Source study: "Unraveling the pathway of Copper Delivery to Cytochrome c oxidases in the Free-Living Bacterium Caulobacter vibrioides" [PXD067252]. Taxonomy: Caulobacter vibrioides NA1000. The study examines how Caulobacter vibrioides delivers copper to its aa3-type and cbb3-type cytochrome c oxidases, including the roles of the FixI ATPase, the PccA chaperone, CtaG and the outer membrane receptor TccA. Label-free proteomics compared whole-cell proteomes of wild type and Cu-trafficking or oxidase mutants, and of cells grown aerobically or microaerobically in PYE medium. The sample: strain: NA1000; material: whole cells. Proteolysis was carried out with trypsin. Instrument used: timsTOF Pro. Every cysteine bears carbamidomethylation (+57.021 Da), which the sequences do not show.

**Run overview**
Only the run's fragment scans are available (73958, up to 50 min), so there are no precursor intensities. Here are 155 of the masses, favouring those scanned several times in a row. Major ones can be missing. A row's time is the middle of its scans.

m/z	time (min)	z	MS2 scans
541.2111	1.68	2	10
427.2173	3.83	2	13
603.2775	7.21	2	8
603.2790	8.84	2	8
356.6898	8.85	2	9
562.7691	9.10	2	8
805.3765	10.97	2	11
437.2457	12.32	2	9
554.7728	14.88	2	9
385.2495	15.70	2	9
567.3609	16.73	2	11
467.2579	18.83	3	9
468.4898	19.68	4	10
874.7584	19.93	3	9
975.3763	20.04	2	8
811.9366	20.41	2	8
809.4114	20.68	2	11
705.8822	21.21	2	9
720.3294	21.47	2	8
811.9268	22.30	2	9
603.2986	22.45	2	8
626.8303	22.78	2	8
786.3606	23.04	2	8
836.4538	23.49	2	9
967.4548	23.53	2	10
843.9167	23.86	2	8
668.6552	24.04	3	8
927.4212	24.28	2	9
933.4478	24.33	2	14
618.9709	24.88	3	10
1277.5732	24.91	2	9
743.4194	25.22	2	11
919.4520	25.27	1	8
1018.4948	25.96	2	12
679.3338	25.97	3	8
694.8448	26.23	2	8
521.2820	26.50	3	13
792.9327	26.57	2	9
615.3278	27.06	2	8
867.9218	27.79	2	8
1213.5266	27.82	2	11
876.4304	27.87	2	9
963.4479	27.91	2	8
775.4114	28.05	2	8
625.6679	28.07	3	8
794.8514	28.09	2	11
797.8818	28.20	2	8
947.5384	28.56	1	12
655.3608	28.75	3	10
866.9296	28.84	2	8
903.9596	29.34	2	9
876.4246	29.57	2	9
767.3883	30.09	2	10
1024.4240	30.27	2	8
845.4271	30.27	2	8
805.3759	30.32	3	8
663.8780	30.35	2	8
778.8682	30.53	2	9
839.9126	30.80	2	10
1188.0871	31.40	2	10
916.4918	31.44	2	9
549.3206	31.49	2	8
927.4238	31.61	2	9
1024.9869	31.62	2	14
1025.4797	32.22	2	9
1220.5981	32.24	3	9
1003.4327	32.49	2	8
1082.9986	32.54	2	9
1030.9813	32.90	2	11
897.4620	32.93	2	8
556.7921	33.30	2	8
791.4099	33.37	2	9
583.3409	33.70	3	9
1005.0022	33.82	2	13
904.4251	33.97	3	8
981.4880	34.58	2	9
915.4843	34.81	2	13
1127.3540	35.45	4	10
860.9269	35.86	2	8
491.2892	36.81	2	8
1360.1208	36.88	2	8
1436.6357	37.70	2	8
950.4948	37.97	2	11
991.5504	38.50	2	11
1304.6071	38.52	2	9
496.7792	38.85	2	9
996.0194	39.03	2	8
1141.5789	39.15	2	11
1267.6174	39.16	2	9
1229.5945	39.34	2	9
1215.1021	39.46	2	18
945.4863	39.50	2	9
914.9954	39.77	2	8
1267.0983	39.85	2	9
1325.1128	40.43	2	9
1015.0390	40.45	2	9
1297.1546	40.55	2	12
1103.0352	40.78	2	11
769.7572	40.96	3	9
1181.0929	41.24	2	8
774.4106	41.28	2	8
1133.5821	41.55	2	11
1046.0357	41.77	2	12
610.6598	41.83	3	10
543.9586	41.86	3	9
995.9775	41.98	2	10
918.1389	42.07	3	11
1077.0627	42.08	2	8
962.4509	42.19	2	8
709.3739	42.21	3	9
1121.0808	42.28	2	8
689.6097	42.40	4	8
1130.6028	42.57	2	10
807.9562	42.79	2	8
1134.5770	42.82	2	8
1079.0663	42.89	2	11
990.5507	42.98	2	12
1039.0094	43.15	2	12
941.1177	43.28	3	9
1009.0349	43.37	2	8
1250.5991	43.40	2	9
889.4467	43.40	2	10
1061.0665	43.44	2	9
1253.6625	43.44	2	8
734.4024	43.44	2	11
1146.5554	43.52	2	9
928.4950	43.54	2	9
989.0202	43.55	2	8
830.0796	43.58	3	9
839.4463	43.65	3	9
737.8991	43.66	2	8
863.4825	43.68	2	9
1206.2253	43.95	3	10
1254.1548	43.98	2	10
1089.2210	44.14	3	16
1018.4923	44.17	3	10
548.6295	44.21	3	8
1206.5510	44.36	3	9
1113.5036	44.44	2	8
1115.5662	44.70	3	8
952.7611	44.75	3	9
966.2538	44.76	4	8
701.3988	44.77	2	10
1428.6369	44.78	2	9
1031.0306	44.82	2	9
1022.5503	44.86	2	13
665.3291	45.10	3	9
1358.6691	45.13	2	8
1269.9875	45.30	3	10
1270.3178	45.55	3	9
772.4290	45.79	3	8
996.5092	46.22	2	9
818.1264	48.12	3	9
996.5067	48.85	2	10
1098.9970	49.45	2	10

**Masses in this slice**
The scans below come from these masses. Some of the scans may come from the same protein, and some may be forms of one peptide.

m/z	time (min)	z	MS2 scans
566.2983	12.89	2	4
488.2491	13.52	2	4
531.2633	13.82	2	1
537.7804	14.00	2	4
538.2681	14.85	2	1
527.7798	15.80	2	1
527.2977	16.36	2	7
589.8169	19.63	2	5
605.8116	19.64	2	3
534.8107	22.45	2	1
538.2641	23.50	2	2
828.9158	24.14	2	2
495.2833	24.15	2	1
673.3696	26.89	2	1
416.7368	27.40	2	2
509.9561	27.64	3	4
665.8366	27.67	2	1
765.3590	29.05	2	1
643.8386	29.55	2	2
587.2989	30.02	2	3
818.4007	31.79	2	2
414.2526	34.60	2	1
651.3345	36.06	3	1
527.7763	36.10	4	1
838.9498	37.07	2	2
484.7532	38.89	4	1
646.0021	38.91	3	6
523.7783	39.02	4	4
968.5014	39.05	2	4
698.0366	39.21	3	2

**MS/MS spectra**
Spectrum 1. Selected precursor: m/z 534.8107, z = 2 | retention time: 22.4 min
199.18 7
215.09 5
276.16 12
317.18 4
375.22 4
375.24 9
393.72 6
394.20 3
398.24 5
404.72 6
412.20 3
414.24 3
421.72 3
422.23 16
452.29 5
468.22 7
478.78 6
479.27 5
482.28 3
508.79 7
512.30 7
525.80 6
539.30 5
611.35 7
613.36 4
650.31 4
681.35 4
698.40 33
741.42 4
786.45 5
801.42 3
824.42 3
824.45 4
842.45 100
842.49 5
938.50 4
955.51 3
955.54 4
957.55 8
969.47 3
Fragment matches: 276.16: y2, 375.24: y3, 512.30: y4, 698.40: y6, 842.45: y8, 421.72: y8++, 955.54: y9, 824.42: y8-H2O, 938.50: y9-NH3, 199.18: a2, 525.80: precursor-H2O++
Candidates, best first: {"LLGSSVHVTR": 0.99}
Source protein: Toxin RelE1 (relE1, Q9AA09)

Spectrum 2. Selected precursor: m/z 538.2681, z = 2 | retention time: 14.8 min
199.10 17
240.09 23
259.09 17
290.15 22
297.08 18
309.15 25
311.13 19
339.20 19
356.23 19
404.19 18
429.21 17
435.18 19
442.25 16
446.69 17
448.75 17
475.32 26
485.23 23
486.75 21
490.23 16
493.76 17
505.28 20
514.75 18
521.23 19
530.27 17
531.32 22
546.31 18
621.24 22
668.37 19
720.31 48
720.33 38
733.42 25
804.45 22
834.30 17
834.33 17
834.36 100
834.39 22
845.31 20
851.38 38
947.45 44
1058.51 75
Fragment matches: 290.15: y2, 621.24: y5, 311.13: y5++, 720.31: y6, 834.36: y7, 947.45: y8, 356.23: b3, 339.20: b3-NH3
Candidates, best first: {"KINVDTDN[Deamidated]R": 0.90}
Source protein: Fructose-1,6-bisphosphate aldolase (CCNA_03360, A0A0H3CBD8)

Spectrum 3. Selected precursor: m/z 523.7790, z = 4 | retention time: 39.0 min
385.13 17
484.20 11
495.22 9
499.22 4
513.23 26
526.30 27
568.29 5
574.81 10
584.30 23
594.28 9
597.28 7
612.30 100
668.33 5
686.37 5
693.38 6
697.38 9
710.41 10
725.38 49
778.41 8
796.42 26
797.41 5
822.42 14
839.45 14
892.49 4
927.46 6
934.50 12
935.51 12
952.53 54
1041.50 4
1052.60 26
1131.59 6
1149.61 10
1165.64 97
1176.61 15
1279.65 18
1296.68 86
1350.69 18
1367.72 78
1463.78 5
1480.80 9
Fragment matches: 839.45: y6, 952.53: y7, 526.30: y8++, 1165.64: y9, 1296.68: y10, 1367.72: y11, 1480.80: y12, 513.23: b5, 612.30: b6, 725.38: b7, 796.42: b8, 927.46: b9, 1041.50: b10, 693.38: y5-NH3, 822.42: y6-NH3, 935.51: y7-NH3, 574.81: y9-NH3++, 1279.65: y10-NH3, 1350.69: y11-NH3, 1463.78: y12-NH3, 495.22: b5-H2O, 594.28: b6-H2O, 778.41: b8-H2O, 584.30: a6, 697.38: a7, 385.13: internal-PDGD, 484.20: internal-PDGDV, 597.28: internal-PDGDVL
Candidates, best first: {"KPDGDVLAMNVIEEIHRR": 0.99}
Source protein: Fructose-1,6-bisphosphate aldolase (CCNA_03360, A0A0H3CBD8)

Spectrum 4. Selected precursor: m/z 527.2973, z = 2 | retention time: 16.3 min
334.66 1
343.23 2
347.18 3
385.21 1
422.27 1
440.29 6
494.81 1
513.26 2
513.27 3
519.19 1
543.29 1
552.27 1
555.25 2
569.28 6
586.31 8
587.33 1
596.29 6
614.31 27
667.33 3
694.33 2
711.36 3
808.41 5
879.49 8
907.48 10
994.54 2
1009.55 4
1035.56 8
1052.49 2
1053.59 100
Fragment matches: none made
Candidates, best first: no confident match

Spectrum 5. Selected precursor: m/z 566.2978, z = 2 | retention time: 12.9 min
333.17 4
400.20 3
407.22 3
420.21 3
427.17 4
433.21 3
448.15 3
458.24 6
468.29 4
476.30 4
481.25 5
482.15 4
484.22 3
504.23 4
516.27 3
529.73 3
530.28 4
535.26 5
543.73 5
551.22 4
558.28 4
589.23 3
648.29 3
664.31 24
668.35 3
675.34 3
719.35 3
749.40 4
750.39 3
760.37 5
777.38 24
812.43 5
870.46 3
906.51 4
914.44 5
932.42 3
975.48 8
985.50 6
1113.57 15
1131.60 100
Fragment matches: 468.29: y4, 812.43: y8, 975.48: y9, 535.26: b5, 664.31: b6, 777.38: b7, 914.44: b8, 985.50: b9, 760.37: b7-NH3
Candidates, best first: {"RYASGELHAK": 0.99}
Source protein: Fructose-1,6-bisphosphate aldolase (CCNA_03360, A0A0H3CBD8)

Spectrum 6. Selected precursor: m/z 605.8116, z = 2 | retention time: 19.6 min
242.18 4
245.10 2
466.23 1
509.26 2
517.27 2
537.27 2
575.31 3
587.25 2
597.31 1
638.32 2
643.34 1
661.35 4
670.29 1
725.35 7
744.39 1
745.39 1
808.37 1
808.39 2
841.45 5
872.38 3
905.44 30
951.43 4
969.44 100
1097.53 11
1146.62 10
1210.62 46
Fragment matches: 466.23: y4, 537.27: y5, 638.32: y6, 725.35: y7, 872.38: y8, 969.44: y9, 1097.53: y10, 242.18: b2, 745.39: b7, 661.35: y7-CH4SO, 905.44: y9-CH4SO, 951.43: y9-H2O, 1210.62: precursor, 245.10: internal-PM[Oxidation]
Candidates, best first: {"IKPM[Oxidation]STATM[Oxidation]AK": 0.99}
Source protein: Fructose-1,6-bisphosphate aldolase (CCNA_03360, A0A0H3CBD8)

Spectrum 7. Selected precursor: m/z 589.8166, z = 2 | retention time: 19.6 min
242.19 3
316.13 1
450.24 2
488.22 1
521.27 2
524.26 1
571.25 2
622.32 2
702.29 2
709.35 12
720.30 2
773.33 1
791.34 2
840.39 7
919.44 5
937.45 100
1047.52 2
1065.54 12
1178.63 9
Compared with scan 6, this peptide measures about 31.99 Da lighter. Recurring here: scan 6's b2. Moved by the same mass: that scan's y8 to 840.39, y9 to 937.45, y10 to 1065.54.
Fragment matches: 450.24: y4, 521.27: y5, 622.32: y6, 709.35: y7, 840.39: y8, 937.45: y9, 1065.54: y10, 242.19: b2, 919.44: y9-H2O, 524.26: y10-H2O++, 1178.63: precursor, 316.13: internal-PMS, 488.22: internal-PMSTA
Candidates, best first: {"IKPMSTATMAK": 0.99}
Source protein: Fructose-1,6-bisphosphate aldolase (CCNA_03360, A0A0H3CBD8)

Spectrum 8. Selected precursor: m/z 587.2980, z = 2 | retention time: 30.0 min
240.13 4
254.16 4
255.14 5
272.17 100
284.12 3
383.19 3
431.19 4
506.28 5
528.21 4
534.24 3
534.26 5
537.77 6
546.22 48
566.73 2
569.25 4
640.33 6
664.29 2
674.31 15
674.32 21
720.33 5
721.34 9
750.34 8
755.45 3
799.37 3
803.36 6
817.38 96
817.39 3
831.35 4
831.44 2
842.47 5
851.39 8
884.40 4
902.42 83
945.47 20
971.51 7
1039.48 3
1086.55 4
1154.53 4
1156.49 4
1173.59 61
Fragment matches: 272.17: y2, 534.26: y4, 720.33: y6, 817.38: y7, 945.47: y8, 537.77: y9++, 640.33: b6, 902.42: b8, 255.14: y2-NH3, 799.37: y7-H2O, 884.40: b8-H2O, 284.12: internal-PGE, 431.19: internal-PGEF, 546.22: internal-PGEFD
Candidates, best first: {"VEKPGEFDPR": 0.99}
Source protein: Fructose-1,6-bisphosphate aldolase (CCNA_03360, A0A0H3CBD8)

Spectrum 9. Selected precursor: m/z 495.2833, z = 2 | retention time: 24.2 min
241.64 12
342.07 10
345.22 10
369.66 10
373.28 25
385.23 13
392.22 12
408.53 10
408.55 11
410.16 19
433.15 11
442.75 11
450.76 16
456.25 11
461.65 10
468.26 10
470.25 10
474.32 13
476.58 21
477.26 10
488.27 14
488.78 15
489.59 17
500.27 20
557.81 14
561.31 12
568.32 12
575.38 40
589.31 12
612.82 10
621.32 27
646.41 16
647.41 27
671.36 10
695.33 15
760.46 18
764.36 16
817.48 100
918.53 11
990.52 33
Fragment matches: 373.28: y3, 474.32: y4, 575.38: y5, 646.41: y6, 760.46: y7, 817.48: y8, 918.53: y9, 450.76: y9-H2O++
Candidates, best first: {"ATGNATTLLK": 0.99}
Source protein: DNA-binding transcriptional regulator NtrC (ntrC, A0A0H3C8A1)

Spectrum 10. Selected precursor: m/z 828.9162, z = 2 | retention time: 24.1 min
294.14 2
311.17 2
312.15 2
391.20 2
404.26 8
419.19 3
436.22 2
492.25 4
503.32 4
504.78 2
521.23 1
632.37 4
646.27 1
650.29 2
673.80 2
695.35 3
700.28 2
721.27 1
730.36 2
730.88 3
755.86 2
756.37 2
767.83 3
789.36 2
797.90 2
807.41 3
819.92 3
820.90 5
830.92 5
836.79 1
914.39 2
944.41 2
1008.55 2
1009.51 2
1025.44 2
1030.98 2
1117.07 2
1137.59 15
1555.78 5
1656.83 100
Fragment matches: 404.26: y3, 632.37: y5, 1008.55: y8, 504.78: y8++, 1137.59: y9, 1555.78: y13, 1025.44: b9, 755.86: b13++, 819.92: precursor-H2O++, 1656.83: precursor, 756.37: b13++ iso1
Candidates, best first: {"TPASYEYNVEVTRK": 0.90}
Source protein: Fructose-1,6-bisphosphate aldolase (CCNA_03360, A0A0H3CBD8)

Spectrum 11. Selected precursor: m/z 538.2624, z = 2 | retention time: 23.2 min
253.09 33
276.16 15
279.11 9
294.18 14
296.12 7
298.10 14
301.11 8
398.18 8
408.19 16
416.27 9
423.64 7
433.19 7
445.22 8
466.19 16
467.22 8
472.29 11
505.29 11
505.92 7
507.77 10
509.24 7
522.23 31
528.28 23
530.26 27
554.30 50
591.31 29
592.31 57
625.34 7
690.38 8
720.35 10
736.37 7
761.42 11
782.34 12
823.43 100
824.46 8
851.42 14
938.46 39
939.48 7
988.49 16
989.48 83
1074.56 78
Fragment matches: 294.18: y2, 554.30: y4, 823.43: y7, 938.46: y8, 253.09: b2, 522.23: b5, 782.34: b7, 433.19: b4-H2O, 408.19: internal-PYF, 530.26: internal-PTAPY
Candidates, best first: {"HDPTAPYFK": 0.99}
Source protein: DUF4139 domain-containing protein (CCNA_01089, A0A0H3C7A5)

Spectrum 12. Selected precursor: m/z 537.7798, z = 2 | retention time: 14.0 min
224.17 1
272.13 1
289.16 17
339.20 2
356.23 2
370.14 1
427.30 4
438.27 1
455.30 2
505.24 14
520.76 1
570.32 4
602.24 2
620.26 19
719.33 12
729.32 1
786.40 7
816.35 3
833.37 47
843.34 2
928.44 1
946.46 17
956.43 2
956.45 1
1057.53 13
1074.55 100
Relative to scan 2, the neutral mass is about 0.98 Da lighter. Shared peaks include that scan's b3. Shifted by that mass: that scan's y2 to 289.16, y5 to 620.26, y6 to 719.33, y7 to 833.37, y8 to 946.46.
Fragment matches: 289.16: y2, 505.24: y4, 620.26: y5, 719.33: y6, 833.37: y7, 946.46: y8, 356.23: b3, 455.30: b4, 570.32: b5, 786.40: b7, 272.13: y2-NH3, 816.35: y7-NH3, 224.17: b2-H2O, 339.20: b3-NH3, 438.27: b4-NH3, 427.30: a4, 1074.55: precursor
Candidates, best first: {"KINVDTDNR": 0.99}
Source protein: Fructose-1,6-bisphosphate aldolase (CCNA_03360, A0A0H3CBD8)

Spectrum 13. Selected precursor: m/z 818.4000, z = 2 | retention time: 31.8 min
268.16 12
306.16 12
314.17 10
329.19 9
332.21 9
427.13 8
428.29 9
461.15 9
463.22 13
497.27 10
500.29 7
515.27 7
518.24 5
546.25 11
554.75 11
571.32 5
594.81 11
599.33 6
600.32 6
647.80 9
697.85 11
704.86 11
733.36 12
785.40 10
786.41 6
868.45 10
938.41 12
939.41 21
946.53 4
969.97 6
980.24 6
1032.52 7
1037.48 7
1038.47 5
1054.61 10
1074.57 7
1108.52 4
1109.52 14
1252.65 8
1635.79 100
Fragment matches: 329.19: y3, 938.41: y9, 1037.48: y10, 1108.52: y11, 554.75: y11++, 647.80: y12++, 599.33: b5, 546.25: y11-NH3++, 571.32: a5, 1635.79: precursor
Candidates, best first: {"ELVWAVGNHDADGPR": 0.90}
Source protein: DNA ligase-associated metallophosphoesterase (CCNA_02122, A0A0H3CB61)

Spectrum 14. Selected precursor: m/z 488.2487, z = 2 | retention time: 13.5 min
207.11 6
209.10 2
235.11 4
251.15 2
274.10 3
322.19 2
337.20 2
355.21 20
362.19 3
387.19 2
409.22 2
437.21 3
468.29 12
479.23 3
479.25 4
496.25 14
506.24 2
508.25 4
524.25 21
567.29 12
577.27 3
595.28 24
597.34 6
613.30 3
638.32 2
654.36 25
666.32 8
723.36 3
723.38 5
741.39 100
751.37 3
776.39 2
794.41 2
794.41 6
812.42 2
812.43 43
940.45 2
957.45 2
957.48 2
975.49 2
Fragment matches: 355.21: y3, 468.29: y4, 597.34: y5, 654.36: y6, 741.39: y7, 812.43: y8, 235.11: b2, 337.20: y3-H2O, 723.38: y7-H2O, 362.19: y7-H2O++, 794.41: y8-H2O, 207.11: a2, 975.49: precursor, 209.10: internal-HA, 251.15: internal-LH, 274.10: internal-SGE, 322.19: internal-LHA, 437.21: internal-GELH
Candidates, best first: {"YASGELHAK": 0.99}
Source protein: Fructose-1,6-bisphosphate aldolase (CCNA_03360, A0A0H3CBD8)

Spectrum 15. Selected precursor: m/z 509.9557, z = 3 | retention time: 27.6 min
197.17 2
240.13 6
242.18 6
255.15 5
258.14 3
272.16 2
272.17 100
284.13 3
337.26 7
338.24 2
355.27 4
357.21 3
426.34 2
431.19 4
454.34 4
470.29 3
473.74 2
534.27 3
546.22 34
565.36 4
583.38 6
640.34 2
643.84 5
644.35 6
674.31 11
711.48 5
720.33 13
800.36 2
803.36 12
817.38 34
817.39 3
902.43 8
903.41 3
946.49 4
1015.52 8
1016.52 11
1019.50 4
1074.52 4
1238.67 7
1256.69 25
Compared with scan 8, the neutral mass is about 354.26 Da heavier. Recurring here: that scan's y2, y4, y6 and y7. Shifted by that mass: that scan's b8 to 1256.69 (b11 here).
Fragment matches: 272.17: y2, 534.27: y4, 720.33: y6, 817.38: y7, 1074.52: y9, 643.84: y11++, 242.18: b2, 355.27: b3, 454.34: b4, 583.38: b5, 711.48: b6, 1256.69: b11, 255.15: y2-NH3, 800.36: y7-NH3, 337.26: b3-H2O, 338.24: b3-NH3, 1238.67: b11-H2O, 426.34: a4, 357.21: internal-VEK, 431.19: internal-PGEF, 470.29: internal-LVEK, 546.22: internal-PGEFD
Candidates, best first: {"KLLVEKPGEFDPR": 0.99}
Source protein: Fructose-1,6-bisphosphate aldolase (CCNA_03360, A0A0H3CBD8)

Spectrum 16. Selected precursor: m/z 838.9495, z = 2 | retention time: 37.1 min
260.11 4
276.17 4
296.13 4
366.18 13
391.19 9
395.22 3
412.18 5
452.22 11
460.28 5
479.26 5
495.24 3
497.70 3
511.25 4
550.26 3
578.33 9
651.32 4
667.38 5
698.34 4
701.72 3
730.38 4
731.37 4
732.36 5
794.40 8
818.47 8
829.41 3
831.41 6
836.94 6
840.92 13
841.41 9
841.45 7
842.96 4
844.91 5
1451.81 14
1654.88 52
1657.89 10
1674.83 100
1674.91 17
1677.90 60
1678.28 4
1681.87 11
Fragment matches: 276.17: y2, 391.19: y3, 730.38: y6, 366.18: b3, 479.26: b4, 578.33: b5, 841.41: y7-NH3
Candidates, best first: {"DLHLVIQQPEIDTR": 0.90}
Source protein: DNA integration/recombination/inversion protein (CCNA_03481, A0A0H3CF19)

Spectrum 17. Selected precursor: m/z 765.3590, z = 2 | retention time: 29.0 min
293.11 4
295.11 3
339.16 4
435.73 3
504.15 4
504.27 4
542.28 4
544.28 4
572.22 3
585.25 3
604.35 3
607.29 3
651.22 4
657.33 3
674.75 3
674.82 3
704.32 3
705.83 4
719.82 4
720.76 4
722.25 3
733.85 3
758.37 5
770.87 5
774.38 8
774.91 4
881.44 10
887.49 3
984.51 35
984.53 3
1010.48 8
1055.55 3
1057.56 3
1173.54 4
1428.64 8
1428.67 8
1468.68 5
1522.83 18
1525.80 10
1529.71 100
Compared with scan 10, the neutral mass is about 127.11 Da lighter. Moved by the same mass: that scan's y8 to 881.44 (y7 here), y9 to 1010.48 (y8 here), y13 to 1428.67 (y12 here).
Fragment matches: 504.27: y4, 881.44: y7, 1010.48: y8, 1173.54: y9, 1428.67: y12, 705.83: y12-H2O++, 1529.71: precursor
Candidates, best first: {"TPASYEYN[Deamidated]VEVTR": 0.80, "something unlisted": 0.20}
Source protein: Fructose-1,6-bisphosphate aldolase (CCNA_03360, A0A0H3CBD8), if the peptide is right

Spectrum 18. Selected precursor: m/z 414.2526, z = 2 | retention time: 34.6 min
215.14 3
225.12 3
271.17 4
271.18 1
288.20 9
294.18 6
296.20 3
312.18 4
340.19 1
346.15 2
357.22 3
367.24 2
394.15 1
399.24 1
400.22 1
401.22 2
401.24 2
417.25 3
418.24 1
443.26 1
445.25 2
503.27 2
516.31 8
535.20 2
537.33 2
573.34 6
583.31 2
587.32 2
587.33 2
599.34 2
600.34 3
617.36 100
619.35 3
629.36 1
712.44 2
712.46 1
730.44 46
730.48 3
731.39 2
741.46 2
Fragment matches: 288.20: y2, 417.25: y3, 516.31: y4, 617.36: y5, 730.44: y6, 271.18: y2-NH3, 399.24: y3-H2O, 400.22: y3-NH3, 600.34: y5-NH3, 712.44: y6-H2O, 357.22: y6-NH3++, 294.18: b3-H2O, 215.14: internal-IT
Candidates, best first: {"PITVEIR": 0.99}
Source protein: DUF4139 domain-containing protein (CCNA_01089, A0A0H3C7A5)

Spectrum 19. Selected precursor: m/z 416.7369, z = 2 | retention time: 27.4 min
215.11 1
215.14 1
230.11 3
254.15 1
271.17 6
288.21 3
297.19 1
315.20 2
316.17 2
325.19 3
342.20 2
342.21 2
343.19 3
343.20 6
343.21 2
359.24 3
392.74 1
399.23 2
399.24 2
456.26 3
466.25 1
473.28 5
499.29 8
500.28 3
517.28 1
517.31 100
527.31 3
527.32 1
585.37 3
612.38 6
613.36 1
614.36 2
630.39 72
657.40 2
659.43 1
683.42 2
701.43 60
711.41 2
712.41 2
Fragment matches: 288.21: y2, 359.24: y3, 517.31: y5, 630.39: y6, 701.43: y7, 316.17: b3, 271.17: y2-NH3, 342.21: y3-NH3, 499.29: y5-H2O, 500.28: y5-NH3, 612.38: y6-H2O, 613.36: y6-NH3, 683.42: y7-H2O, 230.11: internal-TGA
Candidates, best first: {"MAITGAIR": 0.99}
Source protein: Fructose-1,6-bisphosphate aldolase (CCNA_03360, A0A0H3CBD8)

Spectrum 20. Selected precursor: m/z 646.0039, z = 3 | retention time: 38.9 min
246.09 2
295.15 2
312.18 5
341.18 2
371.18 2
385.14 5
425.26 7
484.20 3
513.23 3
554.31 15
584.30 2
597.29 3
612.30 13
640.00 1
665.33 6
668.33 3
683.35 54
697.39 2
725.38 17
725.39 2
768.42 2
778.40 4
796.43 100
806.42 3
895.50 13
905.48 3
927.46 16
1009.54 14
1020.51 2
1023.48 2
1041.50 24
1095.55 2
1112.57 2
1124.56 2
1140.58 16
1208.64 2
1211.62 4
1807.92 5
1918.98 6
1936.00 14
Against scan 3, the neutral mass is about 156.10 Da lighter. The peaks in common include that scan's b5, b6, b7, b8, b9 and b10. Moved by the same mass: scan 3's y6 to 683.35 (y5 here), y9 to 1009.54 (y8 here), y11 to 1211.62 (y10 here).
Fragment matches: 312.18: y2, 425.26: y3, 554.31: y4, 683.35: y5, 895.50: y7, 1009.54: y8, 1211.62: y10, 341.18: b3, 513.23: b5, 612.30: b6, 725.38: b7, 796.43: b8, 927.46: b9, 1041.50: b10, 1140.58: b11, 295.15: y2-NH3, 665.33: y5-H2O, 778.40: b8-H2O, 584.30: a6, 697.39: a7, 768.42: a8, 1112.57: a11, 640.00: precursor-H2O+++, 1936.00: precursor, 246.09: internal-MN, 385.14: internal-PDGD, 484.20: internal-PDGDV, 597.29: internal-PDGDVL
Candidates, best first: {"KPDGDVLAMNVIEEIHR": 0.99}
Source protein: Fructose-1,6-bisphosphate aldolase (CCNA_03360, A0A0H3CBD8)

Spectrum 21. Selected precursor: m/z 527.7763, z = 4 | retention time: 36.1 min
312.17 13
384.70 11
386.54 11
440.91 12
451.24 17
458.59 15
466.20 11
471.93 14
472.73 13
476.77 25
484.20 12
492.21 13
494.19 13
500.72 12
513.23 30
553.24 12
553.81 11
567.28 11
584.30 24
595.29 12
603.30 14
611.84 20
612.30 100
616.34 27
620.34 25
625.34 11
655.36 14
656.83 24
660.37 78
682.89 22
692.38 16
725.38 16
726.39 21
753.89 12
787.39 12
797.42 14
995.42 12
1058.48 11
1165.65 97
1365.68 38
Compared with scan 3, the neutral mass is about 15.99 Da heavier. The peaks in common include scan 3's b5, b6, b7 and y9.
Fragment matches: 476.77: y7++, 1165.65: y9, 656.83: y10++, 513.23: b5, 612.30: b6, 725.38: b7, 1365.68: y11-H2O, 584.30: a6, 484.20: internal-PDGDV
Candidates, best first: {"KPDGDVLAM[Oxidation]NVIEEIHRR": 0.90}
Source protein: Fructose-1,6-bisphosphate aldolase (CCNA_03360, A0A0H3CBD8)

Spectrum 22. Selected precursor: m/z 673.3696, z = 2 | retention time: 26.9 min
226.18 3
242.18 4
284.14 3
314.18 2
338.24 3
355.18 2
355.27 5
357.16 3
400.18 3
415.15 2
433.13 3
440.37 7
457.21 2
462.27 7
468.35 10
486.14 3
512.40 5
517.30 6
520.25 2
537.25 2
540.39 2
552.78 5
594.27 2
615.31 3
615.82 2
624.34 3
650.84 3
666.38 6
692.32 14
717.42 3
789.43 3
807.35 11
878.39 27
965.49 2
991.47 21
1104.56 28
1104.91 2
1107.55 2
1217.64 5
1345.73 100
Fragment matches: 462.27: y4, 692.32: y6, 807.35: y7, 878.39: y8, 991.47: y9, 1104.56: y10, 552.78: y10++, 1217.64: y11, 242.18: b2, 355.27: b3, 468.35: b4, 338.24: b3-NH3, 1345.73: precursor
Candidates, best first: {"KILIADDDSSIR": 0.99}
Source protein: DNA-binding transcriptional regulator NtrC (ntrC, A0A0H3C8A1)

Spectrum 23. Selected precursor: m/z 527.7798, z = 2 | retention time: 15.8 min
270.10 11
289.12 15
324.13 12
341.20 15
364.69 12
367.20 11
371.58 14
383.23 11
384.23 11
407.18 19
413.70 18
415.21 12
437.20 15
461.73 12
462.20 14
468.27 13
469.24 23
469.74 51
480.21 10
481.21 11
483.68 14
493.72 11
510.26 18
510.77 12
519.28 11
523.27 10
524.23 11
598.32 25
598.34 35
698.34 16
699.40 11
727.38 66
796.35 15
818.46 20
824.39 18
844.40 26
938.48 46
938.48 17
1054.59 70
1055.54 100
Fragment matches: none made
Candidates, best first: no reliable match

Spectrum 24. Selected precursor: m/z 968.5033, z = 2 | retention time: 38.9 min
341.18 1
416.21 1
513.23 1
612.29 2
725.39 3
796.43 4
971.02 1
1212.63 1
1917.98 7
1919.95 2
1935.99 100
The same neutral mass as scan 20, at another charge and at about the same time. The peaks in common include that scan's b3, b5, b6, b7 and b8.
Fragment matches: 341.18: b3, 513.23: b5, 612.29: b6, 725.39: b7, 796.43: b8
Candidates, best first: {"KPDGDVLAMNVIEEIHR": 0.90}
Source protein: Fructose-1,6-bisphosphate aldolase (CCNA_03360, A0A0H3CBD8)

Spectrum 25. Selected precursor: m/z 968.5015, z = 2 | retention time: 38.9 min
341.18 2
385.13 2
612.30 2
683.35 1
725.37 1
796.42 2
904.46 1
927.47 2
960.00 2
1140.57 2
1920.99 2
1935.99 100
The same neutral mass as scan 20, in a different charge state and at about the same time. The peaks in common include scan 20's b3, b6, b7, b8, b9, b11 and y5.
Fragment matches: 683.35: y5, 904.46: y16++, 341.18: b3, 612.30: b6, 725.37: b7, 796.42: b8, 927.47: b9, 1140.57: b11, 1935.99: precursor
Candidates, best first: {"KPDGDVLAMNVIEEIHR": 0.90}
Source protein: Fructose-1,6-bisphosphate aldolase (CCNA_03360, A0A0H3CBD8)

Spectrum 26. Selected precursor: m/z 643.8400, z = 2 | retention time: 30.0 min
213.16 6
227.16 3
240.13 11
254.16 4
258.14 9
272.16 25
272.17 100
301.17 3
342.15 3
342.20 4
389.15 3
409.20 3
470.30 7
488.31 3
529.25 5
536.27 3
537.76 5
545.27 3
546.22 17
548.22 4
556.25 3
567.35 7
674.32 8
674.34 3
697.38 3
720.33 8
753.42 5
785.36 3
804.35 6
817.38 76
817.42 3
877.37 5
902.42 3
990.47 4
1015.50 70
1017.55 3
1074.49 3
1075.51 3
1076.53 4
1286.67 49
Relative to scan 8, the neutral mass is about 113.08 Da heavier. Recurring here: scan 8's y2, y6, y7 and y9++. Shifted by that mass: scan 8's b6 to 753.42 (b7 here), b8 to 1015.50 (b9 here).
Fragment matches: 272.17: y2, 720.33: y6, 817.38: y7, 409.20: y7++, 537.76: y9++, 213.16: b2, 342.20: b3, 470.30: b4, 567.35: b5, 753.42: b7, 1015.50: b9, 254.16: y2-H2O, 529.25: y9-NH3++, 1286.67: precursor, 240.13: internal-EK-H2O, 258.14: internal-EK, 546.22: internal-PGEFD
Candidates, best first: {"LVEKPGEFDPR": 0.99}
Source protein: Fructose-1,6-bisphosphate aldolase (CCNA_03360, A0A0H3CBD8)

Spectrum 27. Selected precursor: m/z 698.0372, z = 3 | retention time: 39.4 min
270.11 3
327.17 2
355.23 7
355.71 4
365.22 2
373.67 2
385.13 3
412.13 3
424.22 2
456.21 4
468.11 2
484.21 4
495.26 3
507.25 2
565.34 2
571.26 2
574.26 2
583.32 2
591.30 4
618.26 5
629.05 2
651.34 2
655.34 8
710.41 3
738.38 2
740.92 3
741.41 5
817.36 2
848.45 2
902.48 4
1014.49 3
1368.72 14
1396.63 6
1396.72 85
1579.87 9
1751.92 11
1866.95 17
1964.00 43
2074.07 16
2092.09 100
Fragment matches: 710.41: y5, 355.71: y5++, 583.32: y9++, 1579.87: y13, 1751.92: y15, 1866.95: y16, 1964.00: y17, 655.34: y17+++, 2092.09: precursor, 270.11: internal-PDG, 385.13: internal-PDGD, 484.21: internal-PDGDV
Candidates, best first: {"KPDGDVLAMNVIEEIHRR": 0.90}
Source protein: Fructose-1,6-bisphosphate aldolase (CCNA_03360, A0A0H3CBD8)

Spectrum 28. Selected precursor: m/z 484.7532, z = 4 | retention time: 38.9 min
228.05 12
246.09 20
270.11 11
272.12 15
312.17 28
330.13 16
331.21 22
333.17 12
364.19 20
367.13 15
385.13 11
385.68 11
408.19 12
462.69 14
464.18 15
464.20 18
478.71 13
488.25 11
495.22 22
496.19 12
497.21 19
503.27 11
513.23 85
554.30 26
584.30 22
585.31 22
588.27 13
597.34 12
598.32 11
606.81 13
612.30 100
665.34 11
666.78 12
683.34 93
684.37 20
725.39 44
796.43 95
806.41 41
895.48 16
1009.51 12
The same neutral mass as scan 25, in a different charge state and at about the same time. The peaks in common include that scan's b6, b7, b8 and y5.
Fragment matches: 312.17: y2, 554.30: y4, 683.34: y5, 895.48: y7, 513.23: b5, 612.30: b6, 725.39: b7, 796.43: b8, 665.34: y5-H2O, 333.17: y5-H2O++, 495.22: b5-H2O, 584.30: a6, 246.09: internal-MN, 270.11: internal-PDG
Candidates, best first: {"KPDGDVLAMNVIEEIHR": 0.99}
Source protein: Fructose-1,6-bisphosphate aldolase (CCNA_03360, A0A0H3CBD8)

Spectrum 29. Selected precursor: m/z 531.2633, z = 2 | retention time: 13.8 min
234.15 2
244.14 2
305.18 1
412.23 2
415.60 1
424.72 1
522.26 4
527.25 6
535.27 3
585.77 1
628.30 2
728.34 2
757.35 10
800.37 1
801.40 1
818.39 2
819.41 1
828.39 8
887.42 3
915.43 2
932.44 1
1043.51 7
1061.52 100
Fragment matches: 234.15: y2, 305.18: y3, 535.27: y5, 818.39: y8, 244.14: b2, 412.23: b4, 527.25: b5, 628.30: b6, 757.35: b7, 828.39: b8, 915.43: b9, 800.37: y8-H2O, 887.42: a9, 522.26: precursor-H2O++, 1061.52: precursor
Candidates, best first: {"SRPADTEASK": 0.99}
Source protein: DNA-binding transcriptional regulator NtrC (ntrC, A0A0H3C8A1)

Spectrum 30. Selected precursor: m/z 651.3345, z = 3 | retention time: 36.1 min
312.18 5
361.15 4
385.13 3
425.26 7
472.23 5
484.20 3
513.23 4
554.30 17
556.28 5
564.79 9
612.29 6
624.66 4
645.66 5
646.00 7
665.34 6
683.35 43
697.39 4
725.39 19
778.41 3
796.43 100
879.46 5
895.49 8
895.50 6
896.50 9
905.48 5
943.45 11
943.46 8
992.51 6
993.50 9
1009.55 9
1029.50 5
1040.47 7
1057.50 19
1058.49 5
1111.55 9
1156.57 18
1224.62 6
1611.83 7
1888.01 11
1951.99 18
Compared with scan 24, the neutral mass is about 15.99 Da heavier. The peaks in common include scan 24's b5, b6, b7 and b8.
Fragment matches: 312.18: y2, 425.26: y3, 554.30: y4, 683.35: y5, 895.50: y7, 1009.55: y8, 1611.83: y14, 513.23: b5, 612.29: b6, 725.39: b7, 796.43: b8, 943.46: b9, 472.23: b9++, 1057.50: b10, 1156.57: b11, 665.34: y5-H2O, 992.51: y8-NH3, 778.41: b8-H2O, 879.46: b9-CH4SO, 993.50: b10-CH4SO, 1040.47: b10-NH3, 697.39: a7, 1029.50: a10, 645.66: precursor-NH3+++, 1951.99: precursor, 361.15: internal-M[Oxidation]NV, 385.13: internal-PDGD, 484.20: internal-PDGDV, 646.00: precursor-NH3+++ iso1
Candidates, best first: {"KPDGDVLAM[Oxidation]NVIEEIHR": 0.99}
Source protein: Fructose-1,6-bisphosphate aldolase (CCNA_03360, A0A0H3CBD8)

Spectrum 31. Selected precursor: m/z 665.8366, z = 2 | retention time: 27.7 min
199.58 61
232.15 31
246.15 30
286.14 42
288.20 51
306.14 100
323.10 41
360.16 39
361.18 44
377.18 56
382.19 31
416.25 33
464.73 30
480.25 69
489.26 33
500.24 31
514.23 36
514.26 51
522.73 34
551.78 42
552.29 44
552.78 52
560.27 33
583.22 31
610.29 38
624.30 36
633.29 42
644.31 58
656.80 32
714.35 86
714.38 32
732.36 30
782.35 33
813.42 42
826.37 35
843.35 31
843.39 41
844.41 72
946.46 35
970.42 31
Fragment matches: 480.25: y4, 946.46: y8, 551.78: y10++, 286.14: b3, 514.26: b5, 416.25: y4-CH4SO, 464.73: y8-H2O++
Candidates, best first: {"DLGVESHLVM[Oxidation]SK": 0.90}
Source protein: Flavin prenyltransferase UbiX (ubiX, A0A0H3CD02)

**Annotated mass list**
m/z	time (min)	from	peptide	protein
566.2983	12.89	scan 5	RYASGELHAK	Fructose-1,6-bisphosphate aldolase (A0A0H3CBD8)
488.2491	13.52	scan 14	YASGELHAK	Fructose-1,6-bisphosphate aldolase (A0A0H3CBD8)
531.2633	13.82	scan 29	SRPADTEASK	ntrC
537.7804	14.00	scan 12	KINVDTDNR	Fructose-1,6-bisphosphate aldolase (A0A0H3CBD8)
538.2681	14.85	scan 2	KINVDTDN[Deamidated]R	Fructose-1,6-bisphosphate aldolase (A0A0H3CBD8)
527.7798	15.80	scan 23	unknown	-
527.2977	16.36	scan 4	unknown	-
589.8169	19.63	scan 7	IKPMSTATMAK	Fructose-1,6-bisphosphate aldolase (A0A0H3CBD8)
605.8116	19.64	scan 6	IKPM[Oxidation]STATM[Oxidation]AK	Fructose-1,6-bisphosphate aldolase (A0A0H3CBD8)
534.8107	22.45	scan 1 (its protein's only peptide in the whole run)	LLGSSVHVTR	relE1 (rests on one peptide)
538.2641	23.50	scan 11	HDPTAPYFK	DUF4139 domain-containing protein (A0A0H3C7A5)
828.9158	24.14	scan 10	TPASYEYNVEVTRK	Fructose-1,6-bisphosphate aldolase (A0A0H3CBD8)
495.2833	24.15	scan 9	ATGNATTLLK	ntrC
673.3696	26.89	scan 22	KILIADDDSSIR	ntrC
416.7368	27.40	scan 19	MAITGAIR	Fructose-1,6-bisphosphate aldolase (A0A0H3CBD8)
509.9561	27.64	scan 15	KLLVEKPGEFDPR	Fructose-1,6-bisphosphate aldolase (A0A0H3CBD8)
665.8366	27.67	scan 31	DLGVESHLVM[Oxidation]SK	ubiX
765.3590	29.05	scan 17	TPASYEYN[Deamidated]VEVTR (uncertain)	Fructose-1,6-bisphosphate aldolase (A0A0H3CBD8), if the peptide is right
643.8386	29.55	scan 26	LVEKPGEFDPR	Fructose-1,6-bisphosphate aldolase (A0A0H3CBD8)
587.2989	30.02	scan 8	VEKPGEFDPR	Fructose-1,6-bisphosphate aldolase (A0A0H3CBD8)
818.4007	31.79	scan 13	ELVWAVGNHDADGPR	DNA ligase-associated metallophosphoesterase (A0A0H3CB61)
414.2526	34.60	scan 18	PITVEIR	DUF4139 domain-containing protein (A0A0H3C7A5)
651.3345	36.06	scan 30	KPDGDVLAM[Oxidation]NVIEEIHR	Fructose-1,6-bisphosphate aldolase (A0A0H3CBD8)
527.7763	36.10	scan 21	KPDGDVLAM[Oxidation]NVIEEIHRR	Fructose-1,6-bisphosphate aldolase (A0A0H3CBD8)
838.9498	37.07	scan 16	DLHLVIQQPEIDTR	DNA integration/recombination/inversion protein (A0A0H3CF19)
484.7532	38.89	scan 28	KPDGDVLAMNVIEEIHR	Fructose-1,6-bisphosphate aldolase (A0A0H3CBD8)
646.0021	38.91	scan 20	KPDGDVLAMNVIEEIHR	Fructose-1,6-bisphosphate aldolase (A0A0H3CBD8)
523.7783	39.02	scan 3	KPDGDVLAMNVIEEIHRR	Fructose-1,6-bisphosphate aldolase (A0A0H3CBD8)
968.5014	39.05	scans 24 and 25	KPDGDVLAMNVIEEIHR	Fructose-1,6-bisphosphate aldolase (A0A0H3CBD8)
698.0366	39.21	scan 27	KPDGDVLAMNVIEEIHRR	Fructose-1,6-bisphosphate aldolase (A0A0H3CBD8)

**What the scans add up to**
- Scans 2, 3, 5, 6, 7, 8, 10, 12, 14, 15, 19, 20, 21, 24, 25, 26, 27, 28 and 30: 11 peptides of Fructose-1,6-bisphosphate aldolase (CCNA_03360, A0A0H3CBD8). These scans cover residues 114-127, 206-223, 273-302 and 332-352 of its 363 residues. Scan 17 may belong here too.
- Scans 9, 22 and 29: 3 peptides of DNA-binding transcriptional regulator NtrC (ntrC, A0A0H3C8A1). These scans cover residues 7-18, 34-43 and 122-131 of its 473 residues.
- Scans 11 and 18: 2 peptides of DUF4139 domain-containing protein (CCNA_01089, A0A0H3C7A5). These scans cover residues 511-526 of its 563 residues.